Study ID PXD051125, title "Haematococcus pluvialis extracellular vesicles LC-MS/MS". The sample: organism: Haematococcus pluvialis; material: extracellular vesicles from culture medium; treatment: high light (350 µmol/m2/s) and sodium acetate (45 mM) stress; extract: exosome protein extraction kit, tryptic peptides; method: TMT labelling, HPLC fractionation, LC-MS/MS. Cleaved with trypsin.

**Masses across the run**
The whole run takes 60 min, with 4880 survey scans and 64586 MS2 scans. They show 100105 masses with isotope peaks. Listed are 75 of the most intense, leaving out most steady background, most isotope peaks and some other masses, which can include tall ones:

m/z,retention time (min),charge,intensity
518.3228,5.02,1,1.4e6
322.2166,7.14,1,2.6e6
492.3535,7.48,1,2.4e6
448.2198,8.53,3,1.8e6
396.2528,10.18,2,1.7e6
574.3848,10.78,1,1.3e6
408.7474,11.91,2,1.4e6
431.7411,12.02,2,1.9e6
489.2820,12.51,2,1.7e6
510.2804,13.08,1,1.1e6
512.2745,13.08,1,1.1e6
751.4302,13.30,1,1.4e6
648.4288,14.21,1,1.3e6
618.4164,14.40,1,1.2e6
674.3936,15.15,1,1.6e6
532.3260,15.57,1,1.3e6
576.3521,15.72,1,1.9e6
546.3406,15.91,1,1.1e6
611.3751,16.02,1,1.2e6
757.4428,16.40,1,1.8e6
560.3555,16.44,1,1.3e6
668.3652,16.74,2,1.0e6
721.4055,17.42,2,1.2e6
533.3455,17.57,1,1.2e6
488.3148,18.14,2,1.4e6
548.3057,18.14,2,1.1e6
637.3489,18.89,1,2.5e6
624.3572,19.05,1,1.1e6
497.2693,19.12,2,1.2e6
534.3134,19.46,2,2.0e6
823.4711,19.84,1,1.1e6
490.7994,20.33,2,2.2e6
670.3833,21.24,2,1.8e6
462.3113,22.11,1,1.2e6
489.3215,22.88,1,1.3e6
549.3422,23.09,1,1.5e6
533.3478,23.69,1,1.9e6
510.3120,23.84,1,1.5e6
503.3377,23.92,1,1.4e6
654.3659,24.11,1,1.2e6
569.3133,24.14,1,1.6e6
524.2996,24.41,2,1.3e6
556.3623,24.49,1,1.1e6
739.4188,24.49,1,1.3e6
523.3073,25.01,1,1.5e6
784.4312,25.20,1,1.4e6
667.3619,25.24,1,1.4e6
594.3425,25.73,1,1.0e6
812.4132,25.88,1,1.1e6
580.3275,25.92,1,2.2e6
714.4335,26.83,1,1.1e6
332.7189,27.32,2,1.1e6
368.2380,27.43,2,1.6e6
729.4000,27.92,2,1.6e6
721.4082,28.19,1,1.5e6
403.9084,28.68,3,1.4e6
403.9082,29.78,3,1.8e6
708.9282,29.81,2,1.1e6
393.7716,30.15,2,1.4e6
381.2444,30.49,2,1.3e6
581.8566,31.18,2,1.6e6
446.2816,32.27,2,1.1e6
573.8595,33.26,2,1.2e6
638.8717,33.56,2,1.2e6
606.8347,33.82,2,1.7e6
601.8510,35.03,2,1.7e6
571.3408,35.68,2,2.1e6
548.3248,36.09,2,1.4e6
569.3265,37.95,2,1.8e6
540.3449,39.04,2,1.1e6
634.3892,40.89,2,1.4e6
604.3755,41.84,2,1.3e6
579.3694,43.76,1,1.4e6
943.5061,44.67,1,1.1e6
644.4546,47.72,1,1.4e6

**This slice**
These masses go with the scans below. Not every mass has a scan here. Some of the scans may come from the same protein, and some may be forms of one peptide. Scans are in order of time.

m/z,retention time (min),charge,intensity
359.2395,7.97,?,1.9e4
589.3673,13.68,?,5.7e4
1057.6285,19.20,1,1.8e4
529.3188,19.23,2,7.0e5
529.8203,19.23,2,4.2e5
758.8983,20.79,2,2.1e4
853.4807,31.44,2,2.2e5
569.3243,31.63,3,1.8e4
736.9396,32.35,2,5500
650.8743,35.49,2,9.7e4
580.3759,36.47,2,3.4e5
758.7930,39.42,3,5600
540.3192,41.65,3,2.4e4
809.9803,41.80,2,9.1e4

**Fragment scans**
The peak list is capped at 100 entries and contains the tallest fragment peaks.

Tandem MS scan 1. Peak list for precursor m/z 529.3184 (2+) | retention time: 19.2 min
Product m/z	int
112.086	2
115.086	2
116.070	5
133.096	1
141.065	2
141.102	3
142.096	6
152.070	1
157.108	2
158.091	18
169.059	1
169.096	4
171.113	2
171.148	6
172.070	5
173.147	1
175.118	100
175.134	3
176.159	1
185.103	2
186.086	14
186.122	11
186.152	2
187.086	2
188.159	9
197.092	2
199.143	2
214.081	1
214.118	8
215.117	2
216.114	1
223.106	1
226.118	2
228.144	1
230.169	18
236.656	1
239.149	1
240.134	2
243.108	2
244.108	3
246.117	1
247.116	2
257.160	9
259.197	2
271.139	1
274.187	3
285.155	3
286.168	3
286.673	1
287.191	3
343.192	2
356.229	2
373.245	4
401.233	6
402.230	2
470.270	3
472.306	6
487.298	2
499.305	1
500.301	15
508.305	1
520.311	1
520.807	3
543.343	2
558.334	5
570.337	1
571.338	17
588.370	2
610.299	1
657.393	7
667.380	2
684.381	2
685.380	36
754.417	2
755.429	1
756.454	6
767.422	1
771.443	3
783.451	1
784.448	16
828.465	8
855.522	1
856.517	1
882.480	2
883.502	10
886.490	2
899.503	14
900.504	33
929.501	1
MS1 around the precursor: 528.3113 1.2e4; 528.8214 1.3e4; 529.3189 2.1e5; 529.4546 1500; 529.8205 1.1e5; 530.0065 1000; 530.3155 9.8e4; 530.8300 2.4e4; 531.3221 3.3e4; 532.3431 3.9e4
What each peak is: 175.118 (y1 +R) | 274.187 (y2 +V) | 487.298 (y4 +NV) | 558.334 (y5 +A) | 771.443 (y7 +NV) | 287.191 (b1 +[TMT6plex]-G) | 401.233 (b2 +N) | 500.301 (b3 +V) | 571.338 (b4 +A) | 685.380 (b5 +N) | 784.448 (b6 +V) | 157.108 (y1-H2O) | 158.091 (y1-NH3) | 257.160 (y2-NH3) | 356.229 (y3-NH3) | 470.270 (y4-NH3) | 754.417 (y7-NH3) | 767.422 (b6-NH3) | 259.197 (a1) | 472.306 (a3) | 543.343 (a4) | 756.454 (a6) | 520.311 (prec-H2O++) | 520.807 (prec-NH3++) | 171.113 (int VA) | 171.148 (int VV-CO) | 186.086 (int AN) | 186.122 (int NV-CO) | 199.143 (int VV) | 214.118 (int NV) | 285.155 (int NVA) | 112.086 (imm R-NH3) | 230.169 (whole tag)
Top hit: [TMT6plex]-GNVANVVR (confidence 99%)

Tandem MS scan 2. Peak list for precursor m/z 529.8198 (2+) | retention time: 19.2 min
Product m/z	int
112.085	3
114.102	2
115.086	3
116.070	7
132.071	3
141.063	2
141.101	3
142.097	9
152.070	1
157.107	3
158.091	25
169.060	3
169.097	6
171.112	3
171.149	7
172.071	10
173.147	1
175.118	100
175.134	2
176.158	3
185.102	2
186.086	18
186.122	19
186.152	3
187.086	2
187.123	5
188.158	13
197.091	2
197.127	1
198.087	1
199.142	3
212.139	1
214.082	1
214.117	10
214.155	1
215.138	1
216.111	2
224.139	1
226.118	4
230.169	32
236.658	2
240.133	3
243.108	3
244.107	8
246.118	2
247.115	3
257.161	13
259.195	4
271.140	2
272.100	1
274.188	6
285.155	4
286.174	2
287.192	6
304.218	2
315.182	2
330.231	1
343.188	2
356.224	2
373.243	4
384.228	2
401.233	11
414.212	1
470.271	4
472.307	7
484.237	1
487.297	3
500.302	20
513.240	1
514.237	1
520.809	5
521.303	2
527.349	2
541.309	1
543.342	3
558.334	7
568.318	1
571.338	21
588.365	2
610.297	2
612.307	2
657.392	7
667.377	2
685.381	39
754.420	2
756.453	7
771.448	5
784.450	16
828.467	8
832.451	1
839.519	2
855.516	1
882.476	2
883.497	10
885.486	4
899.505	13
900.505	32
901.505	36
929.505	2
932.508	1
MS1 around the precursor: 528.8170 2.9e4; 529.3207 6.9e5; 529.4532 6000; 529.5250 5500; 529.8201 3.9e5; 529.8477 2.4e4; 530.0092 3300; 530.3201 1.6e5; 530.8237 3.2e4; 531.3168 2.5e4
What each peak is: 175.118 (y1 +R) | 274.188 (y2 +V) | 487.297 (y4 +NV) | 558.334 (y5 +A) | 771.448 (y7 +NV) | 287.192 (b1 +[TMT6plex]-G) | 401.233 (b2 +N) | 500.302 (b3 +V) | 571.338 (b4 +A) | 685.381 (b5 +N) | 784.450 (b6 +V) | 157.107 (y1-H2O) | 158.091 (y1-NH3) | 257.161 (y2-NH3) | 356.224 (y3-NH3) | 470.271 (y4-NH3) | 541.309 (y5-NH3) | 754.420 (y7-NH3) | 667.377 (b5-H2O) | 259.195 (a1) | 373.243 (a2) | 472.307 (a3) | 543.342 (a4) | 756.453 (a6) | 520.809 (prec-NH3++) | 171.112 (int VA) | 171.149 (int VV-CO) | 186.086 (int AN) | 186.122 (int NV-CO) | 199.142 (int VV) | 214.117 (int NV) | 285.155 (int NVA) | 112.085 (imm R-NH3) | 230.169 (whole tag) | 187.123 (int NV-CO isotope)
Top hit: [TMT6plex]-GNVANVVR at M+1 (confidence 99%)

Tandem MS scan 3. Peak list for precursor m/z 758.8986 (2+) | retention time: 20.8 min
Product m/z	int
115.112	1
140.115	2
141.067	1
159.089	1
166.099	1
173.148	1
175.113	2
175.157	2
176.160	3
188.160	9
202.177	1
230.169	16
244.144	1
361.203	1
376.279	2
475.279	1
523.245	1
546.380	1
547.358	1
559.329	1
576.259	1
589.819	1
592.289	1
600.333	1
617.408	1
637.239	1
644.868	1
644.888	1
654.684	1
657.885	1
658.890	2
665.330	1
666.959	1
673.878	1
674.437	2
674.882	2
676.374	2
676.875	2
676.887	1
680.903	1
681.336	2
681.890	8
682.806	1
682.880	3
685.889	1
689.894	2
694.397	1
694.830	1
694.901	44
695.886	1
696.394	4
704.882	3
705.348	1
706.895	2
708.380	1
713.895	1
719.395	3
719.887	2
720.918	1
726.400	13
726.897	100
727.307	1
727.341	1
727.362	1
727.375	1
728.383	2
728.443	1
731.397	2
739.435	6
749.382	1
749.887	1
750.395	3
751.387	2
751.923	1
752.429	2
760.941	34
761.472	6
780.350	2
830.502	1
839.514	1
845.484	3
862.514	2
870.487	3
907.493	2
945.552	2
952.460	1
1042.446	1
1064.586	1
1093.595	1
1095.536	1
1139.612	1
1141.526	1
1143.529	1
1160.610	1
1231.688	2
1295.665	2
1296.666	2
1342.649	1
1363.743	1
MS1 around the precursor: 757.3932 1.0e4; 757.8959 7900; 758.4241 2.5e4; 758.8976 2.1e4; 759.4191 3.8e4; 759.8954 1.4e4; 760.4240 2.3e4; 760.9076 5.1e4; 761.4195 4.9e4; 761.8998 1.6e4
What each peak is: 376.279 (y1 +K[TMT6plex]) | 546.380 (y3 +AV) | 617.408 (y4 +A) | 674.437 (y5 +G) | 761.472 (y6 +S) | 862.514 (y7 +T) | 1042.446 (b8) | 1141.526 (b9 +V) | 845.484 (y7-NH3) | 945.552 (y8-CH4SO) | 726.897 (prec-CH4SO++) | 749.887 (prec-H2O++) | 750.395 (prec-NH3++) | 230.169 (whole tag)
Top hit: [TMT6plex]-M[Oxidation]MM[Oxidation]TSGAAVK[TMT6plex] (confidence 35%); or [TMT6plex]-MM[Oxidation]M[Oxidation]TSGAAVK[TMT6plex] (confidence 30%); or [TMT6plex]-M[Oxidation]M[Oxidation]MTSGAAVK[TMT6plex] (confidence 25%)

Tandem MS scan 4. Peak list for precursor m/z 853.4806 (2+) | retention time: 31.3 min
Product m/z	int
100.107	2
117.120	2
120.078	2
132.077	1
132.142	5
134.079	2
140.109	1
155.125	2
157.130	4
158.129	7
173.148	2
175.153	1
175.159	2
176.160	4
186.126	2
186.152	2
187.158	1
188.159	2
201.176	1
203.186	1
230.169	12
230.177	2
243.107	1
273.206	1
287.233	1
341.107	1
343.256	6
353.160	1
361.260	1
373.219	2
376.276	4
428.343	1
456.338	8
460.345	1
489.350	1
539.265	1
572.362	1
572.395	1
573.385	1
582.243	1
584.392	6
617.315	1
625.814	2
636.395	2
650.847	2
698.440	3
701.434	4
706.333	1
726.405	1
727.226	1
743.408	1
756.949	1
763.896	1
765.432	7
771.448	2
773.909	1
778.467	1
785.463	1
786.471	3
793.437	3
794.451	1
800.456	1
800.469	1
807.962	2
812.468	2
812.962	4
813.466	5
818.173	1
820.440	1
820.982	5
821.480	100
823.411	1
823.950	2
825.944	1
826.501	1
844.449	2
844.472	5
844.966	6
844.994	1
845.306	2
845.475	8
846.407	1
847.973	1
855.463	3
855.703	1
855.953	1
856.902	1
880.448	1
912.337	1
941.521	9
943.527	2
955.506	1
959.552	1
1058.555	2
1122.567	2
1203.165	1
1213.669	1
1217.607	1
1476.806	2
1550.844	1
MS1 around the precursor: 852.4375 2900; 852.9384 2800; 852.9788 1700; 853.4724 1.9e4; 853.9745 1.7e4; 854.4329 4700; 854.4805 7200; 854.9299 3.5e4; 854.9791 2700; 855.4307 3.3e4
What each peak is: 376.276 (y1 +K[TMT6plex]) | 489.350 (y2 +I) | 636.395 (y3 +M[Oxidation]) | 765.432 (y4 +E) | 880.448 (y5 +D) | 1122.567 (y7 +NQ) | 625.814 (y8++ +Q) | 343.256 (b1 +[TMT6plex]-L) | 456.338 (b2 +I) | 584.392 (b3 +Q) | 698.440 (b4 +N) | 826.501 (b5 +Q) | 941.521 (b6 +D) | 1217.607 (b8 +EM[Oxidation]) | 572.395 (y3-CH4SO) | 701.434 (y4-CH4SO) | 617.315 (y8-NH3++) | 428.343 (a2) | 821.480 (prec-CH4SO++) | 844.472 (prec-H2O++) | 844.966 (prec-NH3++) | 230.169 (whole tag) | 845.475 (prec-NH3++ isotope)
Top hit: [TMT6plex]-LIQNQDEM[Oxidation]IK[TMT6plex] (confidence 99%)

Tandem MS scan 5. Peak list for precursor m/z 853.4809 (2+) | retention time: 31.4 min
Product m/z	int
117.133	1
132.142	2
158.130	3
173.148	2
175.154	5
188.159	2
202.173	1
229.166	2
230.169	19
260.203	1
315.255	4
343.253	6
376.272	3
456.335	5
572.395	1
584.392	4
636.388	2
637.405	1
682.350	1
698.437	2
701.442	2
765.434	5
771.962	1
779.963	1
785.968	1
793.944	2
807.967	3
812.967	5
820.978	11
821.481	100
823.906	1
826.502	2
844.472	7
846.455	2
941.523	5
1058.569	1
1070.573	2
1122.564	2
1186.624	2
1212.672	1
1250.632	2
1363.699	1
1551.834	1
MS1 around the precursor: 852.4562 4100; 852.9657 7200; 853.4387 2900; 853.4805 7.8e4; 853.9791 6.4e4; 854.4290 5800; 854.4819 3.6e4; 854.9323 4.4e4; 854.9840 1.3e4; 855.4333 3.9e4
The same precursor as scan 4 and at about the same time. Shared peaks include scan 4's b3, b4, b5, b6, y1, y3, y4 and y7.
What each peak is: 376.272 (y1 +K[TMT6plex]) | 636.388 (y3 +M[Oxidation]I) | 765.434 (y4 +E) | 1122.564 (y7 +NQD) | 1250.632 (y8 +Q) | 1363.699 (y9 +I) | 682.350 (y9++) | 343.253 (b1 +[TMT6plex]-L) | 456.335 (b2 +I) | 584.392 (b3 +Q) | 698.437 (b4 +N) | 826.502 (b5 +Q) | 941.523 (b6 +D) | 1070.573 (b7 +E) | 572.395 (y3-CH4SO) | 1058.569 (y7-CH4SO) | 1186.624 (y8-CH4SO) | 315.255 (a1) | 821.481 (prec-CH4SO++) | 844.472 (prec-H2O++) | 230.169 (whole tag)
Top hit: [TMT6plex]-LIQNQDEM[Oxidation]IK[TMT6plex] (confidence 99%)

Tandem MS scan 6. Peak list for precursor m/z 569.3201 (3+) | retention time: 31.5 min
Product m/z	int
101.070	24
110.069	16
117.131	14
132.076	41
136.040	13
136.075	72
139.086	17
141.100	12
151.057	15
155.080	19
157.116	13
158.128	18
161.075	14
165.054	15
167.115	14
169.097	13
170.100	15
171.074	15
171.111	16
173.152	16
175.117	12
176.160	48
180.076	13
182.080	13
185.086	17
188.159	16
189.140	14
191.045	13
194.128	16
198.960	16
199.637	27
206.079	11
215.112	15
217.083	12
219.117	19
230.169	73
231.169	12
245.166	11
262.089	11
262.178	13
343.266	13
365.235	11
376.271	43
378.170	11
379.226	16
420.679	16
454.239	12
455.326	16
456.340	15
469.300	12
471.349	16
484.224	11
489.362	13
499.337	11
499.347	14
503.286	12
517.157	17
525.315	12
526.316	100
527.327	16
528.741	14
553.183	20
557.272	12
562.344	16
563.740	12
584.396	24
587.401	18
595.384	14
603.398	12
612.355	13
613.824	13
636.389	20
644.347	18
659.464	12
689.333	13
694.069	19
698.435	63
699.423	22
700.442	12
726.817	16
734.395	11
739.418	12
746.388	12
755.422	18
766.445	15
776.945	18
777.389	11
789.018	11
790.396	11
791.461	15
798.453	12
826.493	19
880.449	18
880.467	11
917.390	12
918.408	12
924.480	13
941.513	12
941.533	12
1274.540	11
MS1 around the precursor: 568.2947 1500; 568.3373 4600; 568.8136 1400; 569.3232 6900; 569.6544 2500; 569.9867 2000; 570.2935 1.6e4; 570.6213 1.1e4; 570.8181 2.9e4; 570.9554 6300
The same neutral mass as scan 4, at another charge and at about the same time. The peaks in common include scan 4's b3, b4, b5, b6, y1, y2, y3 and y5.
What each peak is: 376.271 (y1 +K[TMT6plex]) | 489.362 (y2 +I) | 636.389 (y3 +M[Oxidation]) | 880.467 (y5 +DE) | 456.340 (b2 +[TMT6plex]-LI) | 584.396 (b3 +Q) | 698.435 (b4 +N) | 826.493 (b5 +Q) | 941.533 (b6 +D) | 471.349 (y2-H2O) | 101.070 (imm Q) | 230.169 (whole tag)
Top hit: [TMT6plex]-LIQNQDEM[Oxidation]IK[TMT6plex] (confidence 90%)

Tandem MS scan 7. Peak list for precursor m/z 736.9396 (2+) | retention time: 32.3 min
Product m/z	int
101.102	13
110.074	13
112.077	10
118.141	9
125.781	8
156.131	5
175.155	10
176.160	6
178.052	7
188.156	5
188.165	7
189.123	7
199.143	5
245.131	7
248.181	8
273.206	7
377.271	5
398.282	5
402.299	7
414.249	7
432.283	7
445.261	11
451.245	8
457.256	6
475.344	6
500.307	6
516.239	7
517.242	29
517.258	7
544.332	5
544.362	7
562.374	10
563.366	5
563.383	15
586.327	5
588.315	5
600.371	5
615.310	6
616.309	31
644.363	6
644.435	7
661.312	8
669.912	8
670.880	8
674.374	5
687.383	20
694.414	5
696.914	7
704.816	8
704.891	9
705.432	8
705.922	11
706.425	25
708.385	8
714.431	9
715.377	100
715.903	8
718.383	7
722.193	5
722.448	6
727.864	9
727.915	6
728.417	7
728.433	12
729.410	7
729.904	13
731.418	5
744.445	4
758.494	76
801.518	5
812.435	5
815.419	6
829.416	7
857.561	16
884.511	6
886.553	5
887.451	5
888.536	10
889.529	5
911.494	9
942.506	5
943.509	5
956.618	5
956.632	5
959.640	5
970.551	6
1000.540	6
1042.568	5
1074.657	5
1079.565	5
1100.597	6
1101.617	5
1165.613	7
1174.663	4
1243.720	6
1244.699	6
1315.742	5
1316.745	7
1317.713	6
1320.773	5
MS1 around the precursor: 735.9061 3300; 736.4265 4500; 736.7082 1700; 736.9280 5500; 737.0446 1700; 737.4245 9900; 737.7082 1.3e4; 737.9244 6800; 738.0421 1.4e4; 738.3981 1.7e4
What each peak is: 475.344 (y2 +VK[TMT6plex]) | 562.374 (y3 +S) | 758.494 (y5 +PV) | 857.561 (y6 +V) | 956.632 (y7 +V) | 517.242 (b3 +[TMT6plex]-DGD) | 616.309 (b4 +V) | 715.377 (b5 +V) | 812.435 (b6 +P) | 911.494 (b7 +V) | 544.362 (y3-H2O) | 588.315 (a4) | 687.383 (a5) | 728.433 (prec-NH3++)
Top hit: [TMT6plex]-DGDVVPVSVK[TMT6plex] (confidence 99%)

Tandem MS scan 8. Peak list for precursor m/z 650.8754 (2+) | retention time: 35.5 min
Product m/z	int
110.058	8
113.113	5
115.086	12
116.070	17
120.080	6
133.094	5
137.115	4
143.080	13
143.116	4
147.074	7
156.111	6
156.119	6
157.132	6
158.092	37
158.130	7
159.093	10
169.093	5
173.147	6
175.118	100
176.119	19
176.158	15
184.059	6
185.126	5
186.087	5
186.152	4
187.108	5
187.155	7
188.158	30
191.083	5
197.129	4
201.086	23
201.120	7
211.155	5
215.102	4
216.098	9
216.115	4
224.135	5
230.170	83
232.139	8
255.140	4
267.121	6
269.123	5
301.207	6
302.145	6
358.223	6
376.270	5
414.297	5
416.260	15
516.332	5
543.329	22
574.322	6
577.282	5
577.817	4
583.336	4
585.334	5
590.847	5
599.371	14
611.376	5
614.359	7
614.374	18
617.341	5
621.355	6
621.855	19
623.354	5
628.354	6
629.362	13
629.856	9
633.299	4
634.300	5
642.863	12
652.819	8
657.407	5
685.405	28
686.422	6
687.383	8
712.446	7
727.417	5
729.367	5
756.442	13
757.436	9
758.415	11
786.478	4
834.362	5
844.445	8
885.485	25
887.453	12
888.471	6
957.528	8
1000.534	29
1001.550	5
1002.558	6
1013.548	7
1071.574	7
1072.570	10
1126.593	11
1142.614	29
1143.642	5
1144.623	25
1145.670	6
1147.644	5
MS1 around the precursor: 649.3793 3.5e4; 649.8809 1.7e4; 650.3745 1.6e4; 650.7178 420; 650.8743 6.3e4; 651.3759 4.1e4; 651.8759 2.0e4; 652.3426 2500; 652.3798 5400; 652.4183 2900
What each peak is: 175.118 (y1 +R) | 416.260 (y3 +QL) | 687.383 (y6 +AAE) | 758.415 (y7 +A) | 887.453 (y8 +E) | 1000.534 (y9 +L) | 301.207 (b1 +[TMT6plex]-A) | 414.297 (b2 +L) | 543.329 (b3 +E) | 614.374 (b4 +A) | 685.405 (b5 +A) | 756.442 (b6 +A) | 885.485 (b7 +E) | 1013.548 (b8 +Q) | 158.092 (y1-NH3) | 657.407 (a5) | 230.170 (whole tag) | 159.093 (y1-NH3 isotope) | 176.119 (y1 isotope)
Top hit: [TMT6plex]-ALEAAAEQLR (confidence 99%)

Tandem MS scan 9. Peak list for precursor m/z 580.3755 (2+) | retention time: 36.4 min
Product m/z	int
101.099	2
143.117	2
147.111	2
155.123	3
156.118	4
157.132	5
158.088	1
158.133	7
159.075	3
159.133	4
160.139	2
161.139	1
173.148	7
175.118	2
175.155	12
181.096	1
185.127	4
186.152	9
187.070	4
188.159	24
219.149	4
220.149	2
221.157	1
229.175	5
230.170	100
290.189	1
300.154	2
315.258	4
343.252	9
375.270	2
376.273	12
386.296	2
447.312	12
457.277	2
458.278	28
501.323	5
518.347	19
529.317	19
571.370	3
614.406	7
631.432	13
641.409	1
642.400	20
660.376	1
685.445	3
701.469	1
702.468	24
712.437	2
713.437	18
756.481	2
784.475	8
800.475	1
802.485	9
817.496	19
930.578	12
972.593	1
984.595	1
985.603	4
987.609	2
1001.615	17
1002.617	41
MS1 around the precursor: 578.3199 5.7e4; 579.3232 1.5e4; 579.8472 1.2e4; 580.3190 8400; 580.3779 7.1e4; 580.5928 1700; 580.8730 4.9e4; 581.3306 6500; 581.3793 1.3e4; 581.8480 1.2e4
What each peak is: 376.273 (y1 +K[TMT6plex]) | 447.312 (y2 +A) | 518.347 (y3 +A) | 702.468 (y5 +LA) | 817.496 (y6 +D) | 343.252 (b1 +[TMT6plex]-L) | 458.278 (b2 +D) | 571.370 (b3 +L) | 642.400 (b4 +A) | 713.437 (b5 +A) | 784.475 (b6 +A) | 501.323 (y3-NH3) | 685.445 (y5-NH3) | 800.475 (y6-NH3) | 315.258 (a1) | 614.406 (a4) | 756.481 (a6) | 300.154 (int DLA) | 230.170 (whole tag)
Top hit: [TMT6plex]-LDLAAAK[TMT6plex] (confidence 75%)

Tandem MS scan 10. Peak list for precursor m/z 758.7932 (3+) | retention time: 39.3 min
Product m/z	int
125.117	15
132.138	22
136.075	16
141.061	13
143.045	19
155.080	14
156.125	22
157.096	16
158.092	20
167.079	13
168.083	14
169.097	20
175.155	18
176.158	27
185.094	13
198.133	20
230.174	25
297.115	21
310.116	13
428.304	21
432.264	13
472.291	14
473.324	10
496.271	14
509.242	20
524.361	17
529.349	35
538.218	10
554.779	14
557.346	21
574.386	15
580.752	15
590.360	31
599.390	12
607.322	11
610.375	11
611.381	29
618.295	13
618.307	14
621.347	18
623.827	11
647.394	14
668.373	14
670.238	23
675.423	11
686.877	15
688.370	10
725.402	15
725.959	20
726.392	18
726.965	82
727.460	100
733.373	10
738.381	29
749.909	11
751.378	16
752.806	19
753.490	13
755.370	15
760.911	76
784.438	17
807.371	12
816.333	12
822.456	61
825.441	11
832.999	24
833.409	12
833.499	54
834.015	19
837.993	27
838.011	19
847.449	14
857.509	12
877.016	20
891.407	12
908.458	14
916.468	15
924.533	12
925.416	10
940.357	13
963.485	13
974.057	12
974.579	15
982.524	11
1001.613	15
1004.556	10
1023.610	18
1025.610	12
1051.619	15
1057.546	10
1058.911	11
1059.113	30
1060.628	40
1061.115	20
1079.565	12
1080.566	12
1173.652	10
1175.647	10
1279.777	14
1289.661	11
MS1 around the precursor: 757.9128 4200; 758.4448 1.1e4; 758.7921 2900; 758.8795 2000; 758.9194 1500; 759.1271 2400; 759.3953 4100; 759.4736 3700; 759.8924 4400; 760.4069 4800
What each peak is: 610.375 (y3 +SFK[TMT6plex]) | 725.402 (y4 +D) | 822.456 (y5 +P) | 590.360 (y6++ +K[TMT6plex]) | 837.993 (y11++) | 428.304 (b2 +[TMT6plex]-VV) | 529.349 (b3 +T) | 726.965 (b10++) | 832.999 (b12++ +PD) | 727.460 (b10++ isotope)
Top hit: [TMT6plex]-VVTAPGEVIK[TMT6plex]PDSFK[TMT6plex] (confidence 99%)

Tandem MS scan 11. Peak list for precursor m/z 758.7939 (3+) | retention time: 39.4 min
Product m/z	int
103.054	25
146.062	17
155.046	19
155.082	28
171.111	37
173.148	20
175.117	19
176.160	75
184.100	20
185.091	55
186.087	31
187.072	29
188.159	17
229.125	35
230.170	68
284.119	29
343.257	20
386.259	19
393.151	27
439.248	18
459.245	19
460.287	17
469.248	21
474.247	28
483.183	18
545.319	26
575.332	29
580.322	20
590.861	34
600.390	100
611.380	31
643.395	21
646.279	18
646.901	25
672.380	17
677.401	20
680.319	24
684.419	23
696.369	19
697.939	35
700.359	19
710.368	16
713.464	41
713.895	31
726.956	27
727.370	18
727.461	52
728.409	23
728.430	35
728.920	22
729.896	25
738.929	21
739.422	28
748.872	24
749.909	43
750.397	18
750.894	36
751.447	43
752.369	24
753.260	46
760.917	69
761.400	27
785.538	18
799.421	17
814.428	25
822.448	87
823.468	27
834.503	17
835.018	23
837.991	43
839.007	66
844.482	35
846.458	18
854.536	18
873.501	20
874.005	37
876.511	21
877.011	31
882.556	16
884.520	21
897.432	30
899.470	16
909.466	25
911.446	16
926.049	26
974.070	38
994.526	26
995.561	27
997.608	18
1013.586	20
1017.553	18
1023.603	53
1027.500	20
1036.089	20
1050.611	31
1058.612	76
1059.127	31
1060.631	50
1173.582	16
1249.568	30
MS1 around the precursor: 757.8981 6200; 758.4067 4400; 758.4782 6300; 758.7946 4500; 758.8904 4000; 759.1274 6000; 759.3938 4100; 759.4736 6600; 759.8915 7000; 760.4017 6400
The same precursor as scan 10 and at about the same time. The peaks in common include that scan's b10++, y5 and y11++.
What each peak is: 822.448 (y5) | 646.901 (y7++ +IK[TMT6plex]) | 837.991 (y11++) | 873.501 (y12++ +A) | 600.390 (b4) | 726.956 (b10++) | 876.511 (b13++ +PDS) | 230.170 (whole tag) | 874.005 (y12++ isotope) | 877.011 (b13++ isotope)
Top hit: [TMT6plex]-VVTAPGEVIK[TMT6plex]PDSFK[TMT6plex] (confidence 90%)

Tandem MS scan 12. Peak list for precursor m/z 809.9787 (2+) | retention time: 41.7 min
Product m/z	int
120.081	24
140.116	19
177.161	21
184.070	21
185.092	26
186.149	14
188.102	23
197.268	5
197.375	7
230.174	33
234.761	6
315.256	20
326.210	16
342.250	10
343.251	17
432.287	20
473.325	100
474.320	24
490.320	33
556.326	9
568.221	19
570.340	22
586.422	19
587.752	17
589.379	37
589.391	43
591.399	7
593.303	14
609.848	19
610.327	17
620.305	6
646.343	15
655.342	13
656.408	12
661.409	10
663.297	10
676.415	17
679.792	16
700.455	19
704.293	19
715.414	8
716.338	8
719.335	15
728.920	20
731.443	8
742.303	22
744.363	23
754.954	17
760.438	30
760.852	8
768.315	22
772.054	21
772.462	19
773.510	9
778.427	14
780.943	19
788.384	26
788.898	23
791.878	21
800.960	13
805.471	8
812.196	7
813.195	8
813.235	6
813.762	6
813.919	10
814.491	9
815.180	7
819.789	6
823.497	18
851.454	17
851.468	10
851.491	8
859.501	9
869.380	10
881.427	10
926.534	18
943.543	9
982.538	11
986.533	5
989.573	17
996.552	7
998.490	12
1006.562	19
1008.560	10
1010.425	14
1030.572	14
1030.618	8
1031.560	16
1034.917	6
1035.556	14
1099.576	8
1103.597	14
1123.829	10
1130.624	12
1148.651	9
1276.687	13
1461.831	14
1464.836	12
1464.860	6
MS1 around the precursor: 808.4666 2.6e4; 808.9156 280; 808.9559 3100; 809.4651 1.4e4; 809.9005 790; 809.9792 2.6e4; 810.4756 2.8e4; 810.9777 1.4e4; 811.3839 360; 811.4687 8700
What each peak is: 473.325 (y2 +PK[TMT6plex]) | 586.422 (y3 +L) | 700.455 (y4 +N) | 814.491 (y5 +N) | 943.543 (y6 +E) | 1030.572 (y7 +S) | 1276.687 (y9 +FV) | 343.251 (b1 +[TMT6plex]-I) | 490.320 (b2 +F) | 589.391 (b3 +V) | 676.415 (b4 +S) | 805.471 (b5 +E) | 556.326 (y8-H2O++) | 315.256 (a1) | 120.081 (imm F)
Top hit: [TMT6plex]-IFVSENNLPK[TMT6plex] (confidence 99%)

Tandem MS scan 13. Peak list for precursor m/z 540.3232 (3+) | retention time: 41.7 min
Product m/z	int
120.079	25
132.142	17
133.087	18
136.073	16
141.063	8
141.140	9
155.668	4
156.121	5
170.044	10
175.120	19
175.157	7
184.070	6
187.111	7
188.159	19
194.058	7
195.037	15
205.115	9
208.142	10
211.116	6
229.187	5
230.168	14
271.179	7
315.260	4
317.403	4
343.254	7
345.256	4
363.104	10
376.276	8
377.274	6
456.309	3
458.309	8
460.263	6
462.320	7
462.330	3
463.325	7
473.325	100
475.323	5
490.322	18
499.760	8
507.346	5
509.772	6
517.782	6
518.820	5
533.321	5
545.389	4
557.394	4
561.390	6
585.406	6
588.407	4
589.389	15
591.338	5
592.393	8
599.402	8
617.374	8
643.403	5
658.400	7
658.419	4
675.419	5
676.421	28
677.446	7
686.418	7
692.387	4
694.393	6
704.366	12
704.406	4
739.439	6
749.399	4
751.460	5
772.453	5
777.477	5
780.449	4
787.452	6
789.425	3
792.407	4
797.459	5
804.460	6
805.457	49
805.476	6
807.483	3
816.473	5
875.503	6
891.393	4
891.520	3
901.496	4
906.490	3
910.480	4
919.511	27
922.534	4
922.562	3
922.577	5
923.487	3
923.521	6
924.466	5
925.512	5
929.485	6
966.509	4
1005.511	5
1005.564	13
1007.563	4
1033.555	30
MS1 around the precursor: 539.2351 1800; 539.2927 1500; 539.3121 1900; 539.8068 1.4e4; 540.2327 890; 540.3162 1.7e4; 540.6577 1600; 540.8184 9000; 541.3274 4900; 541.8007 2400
The same neutral mass as scan 12, at another charge and at about the same time. Shared peaks include scan 12's b1, b2, b3, b4, b5 and y2.
What each peak is: 376.276 (y1 +K[TMT6plex]) | 473.325 (y2 +P) | 343.254 (b1 +[TMT6plex]-I) | 490.322 (b2 +F) | 589.389 (b3 +V) | 676.421 (b4 +S) | 805.457 (b5 +E) | 919.511 (b6 +N) | 1033.555 (b7 +N) | 456.309 (y2-NH3) | 797.459 (y5-NH3) | 658.419 (b4-H2O) | 787.452 (b5-H2O) | 901.496 (b6-H2O) | 315.260 (a1) | 462.330 (a2) | 561.390 (a3) | 120.079 (imm F) | 230.168 (whole tag)
Top hit: [TMT6plex]-IFVSENNLPK[TMT6plex] (confidence 99%)

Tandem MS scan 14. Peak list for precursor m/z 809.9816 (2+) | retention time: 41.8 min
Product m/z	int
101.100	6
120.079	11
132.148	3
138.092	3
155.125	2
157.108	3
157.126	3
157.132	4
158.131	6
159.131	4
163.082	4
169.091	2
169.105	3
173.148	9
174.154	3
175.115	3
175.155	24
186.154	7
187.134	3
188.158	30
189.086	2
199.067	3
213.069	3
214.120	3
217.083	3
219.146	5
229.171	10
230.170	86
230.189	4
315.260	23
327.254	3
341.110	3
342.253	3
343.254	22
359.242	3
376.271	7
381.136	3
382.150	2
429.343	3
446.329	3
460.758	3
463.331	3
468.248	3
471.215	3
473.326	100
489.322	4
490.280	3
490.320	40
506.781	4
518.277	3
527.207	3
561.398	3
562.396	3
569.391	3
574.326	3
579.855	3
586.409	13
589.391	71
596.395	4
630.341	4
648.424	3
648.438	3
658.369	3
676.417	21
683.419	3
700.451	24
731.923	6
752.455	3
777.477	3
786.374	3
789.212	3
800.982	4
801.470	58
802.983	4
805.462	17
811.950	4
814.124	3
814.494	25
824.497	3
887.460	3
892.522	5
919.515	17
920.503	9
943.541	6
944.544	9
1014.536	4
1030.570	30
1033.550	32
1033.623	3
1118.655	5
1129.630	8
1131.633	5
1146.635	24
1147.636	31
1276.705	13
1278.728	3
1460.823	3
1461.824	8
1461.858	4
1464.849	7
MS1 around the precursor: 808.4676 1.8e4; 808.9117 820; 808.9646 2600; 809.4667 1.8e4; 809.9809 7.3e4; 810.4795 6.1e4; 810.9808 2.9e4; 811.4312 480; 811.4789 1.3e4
Same neutral mass as scan 13, in a different charge state and at about the same time. Recurring here: that scan's b2, b3, b4, b5, b6, b7, y1 and y2.
What each peak is: 376.271 (y1 +K[TMT6plex]) | 473.326 (y2 +P) | 586.409 (y3 +L) | 700.451 (y4 +N) | 814.494 (y5 +N) | 943.541 (y6 +E) | 1030.570 (y7 +S) | 1129.630 (y8 +V) | 1276.705 (y9 +F) | 343.254 (b1 +[TMT6plex]-I) | 490.320 (b2 +F) | 589.391 (b3 +V) | 676.417 (b4 +S) | 805.462 (b5 +E) | 919.515 (b6 +N) | 1033.550 (b7 +N) | 1146.635 (b8 +L) | 359.242 (y1-NH3) | 569.391 (y3-NH3) | 683.419 (y4-NH3) | 506.781 (y7-H2O++) | 630.341 (y9-NH3++) | 315.260 (a1) | 561.398 (a3) | 648.424 (a4) | 800.982 (prec-H2O++) | 801.470 (prec-NH3++) | 189.086 (int SE-CO) | 217.083 (int SE) | 471.215 (int ENNL) | 120.079 (imm F) | 230.170 (whole tag) | 1147.636 (b8 isotope)
Top hit: [TMT6plex]-IFVSENNLPK[TMT6plex] (confidence 99%)

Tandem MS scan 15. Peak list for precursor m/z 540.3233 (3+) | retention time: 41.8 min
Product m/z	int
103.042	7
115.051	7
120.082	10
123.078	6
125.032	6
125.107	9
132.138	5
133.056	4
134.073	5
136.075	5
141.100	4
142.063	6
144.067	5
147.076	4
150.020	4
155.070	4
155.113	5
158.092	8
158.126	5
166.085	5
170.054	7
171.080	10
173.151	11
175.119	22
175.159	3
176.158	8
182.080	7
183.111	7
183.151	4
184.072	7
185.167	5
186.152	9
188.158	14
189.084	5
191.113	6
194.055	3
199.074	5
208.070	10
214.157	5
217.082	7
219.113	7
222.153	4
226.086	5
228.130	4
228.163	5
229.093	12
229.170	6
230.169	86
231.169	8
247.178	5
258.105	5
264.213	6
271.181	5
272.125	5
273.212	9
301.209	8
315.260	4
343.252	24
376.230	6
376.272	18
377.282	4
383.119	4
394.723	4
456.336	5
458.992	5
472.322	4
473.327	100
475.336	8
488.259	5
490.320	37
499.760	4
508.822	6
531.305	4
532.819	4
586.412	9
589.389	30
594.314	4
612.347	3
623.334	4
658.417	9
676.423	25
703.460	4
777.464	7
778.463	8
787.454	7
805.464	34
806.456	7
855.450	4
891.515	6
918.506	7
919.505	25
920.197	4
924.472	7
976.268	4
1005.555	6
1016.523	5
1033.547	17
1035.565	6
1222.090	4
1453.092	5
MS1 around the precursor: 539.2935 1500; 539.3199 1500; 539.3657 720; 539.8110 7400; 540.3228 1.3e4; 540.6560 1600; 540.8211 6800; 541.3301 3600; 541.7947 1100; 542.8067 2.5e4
The same precursor as scan 13 and at about the same time. Shared peaks include that scan's b2, b3, b4, b5, b6, b7, y1 and y2.
What each peak is: 376.272 (y1 +K[TMT6plex]) | 473.327 (y2 +P) | 586.412 (y3 +L) | 343.252 (b1 +[TMT6plex]-I) | 490.320 (b2 +F) | 589.389 (b3 +V) | 676.423 (b4 +S) | 805.464 (b5 +E) | 919.505 (b6 +N) | 1033.547 (b7 +N) | 658.417 (b4-H2O) | 787.454 (b5-H2O) | 1016.523 (b7-NH3) | 315.260 (a1) | 777.464 (a5) | 891.515 (a6) | 1005.555 (a7) | 120.082 (imm F) | 230.169 (whole tag)
Top hit: [TMT6plex]-IFVSENNLPK[TMT6plex] (confidence 99%)

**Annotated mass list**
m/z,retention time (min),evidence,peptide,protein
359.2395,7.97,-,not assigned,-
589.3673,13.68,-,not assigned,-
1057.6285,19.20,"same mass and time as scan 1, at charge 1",[TMT6plex]-GNVANVVR,ADP/ATP translocase (A0A6A0AB07)
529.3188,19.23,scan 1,[TMT6plex]-GNVANVVR,ADP/ATP translocase (A0A6A0AB07)
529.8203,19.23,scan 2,[TMT6plex]-GNVANVVR at M+1,ADP/ATP translocase (A0A6A0AB07)
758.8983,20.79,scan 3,[TMT6plex]-M[Oxidation]MM[Oxidation]TSGAAVK[TMT6plex] (site uncertain),ADP/ATP translocase (A0A6A0AB07)
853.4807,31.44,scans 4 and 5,[TMT6plex]-LIQNQDEM[Oxidation]IK[TMT6plex],ADP/ATP translocase (A0A6A0AB07)
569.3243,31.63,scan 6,[TMT6plex]-LIQNQDEM[Oxidation]IK[TMT6plex],ADP/ATP translocase (A0A6A0AB07)
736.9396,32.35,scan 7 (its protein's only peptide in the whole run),[TMT6plex]-DGDVVPVSVK[TMT6plex],Protein groES (A0A699Z945) (rests on one peptide)
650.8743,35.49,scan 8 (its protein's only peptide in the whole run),[TMT6plex]-ALEAAAEQLR,Pyr_redox_2 domain-containing protein (A0A699YRH2) (rests on one peptide)
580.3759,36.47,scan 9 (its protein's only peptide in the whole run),[TMT6plex]-LDLAAAK[TMT6plex] (uncertain),"DHR10 domain-containing protein (A0A699YA69), if the peptide is right (rests on one peptide)"
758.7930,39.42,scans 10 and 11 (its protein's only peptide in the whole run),[TMT6plex]-VVTAPGEVIK[TMT6plex]PDSFK[TMT6plex],Uncharacterized protein (A0A699YU12) (rests on one peptide)
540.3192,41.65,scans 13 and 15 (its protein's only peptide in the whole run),[TMT6plex]-IFVSENNLPK[TMT6plex],Puromycin-sensitive aminopeptidase isoform X1 isoform A (A0A699YZB0) (rests on one peptide)
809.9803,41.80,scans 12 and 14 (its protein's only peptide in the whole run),[TMT6plex]-IFVSENNLPK[TMT6plex],Puromycin-sensitive aminopeptidase isoform X1 isoform A (A0A699YZB0) (rests on one peptide)

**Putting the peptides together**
- Scans 1, 2, 3, 4, 5 and 6: 3 peptides of ADP/ATP translocase (HaLaN_28131, A0A6A0AB07, Haematococcus lacustris). These scans cover residues 38-47, 77-84 and 245-254 of its 311 residues.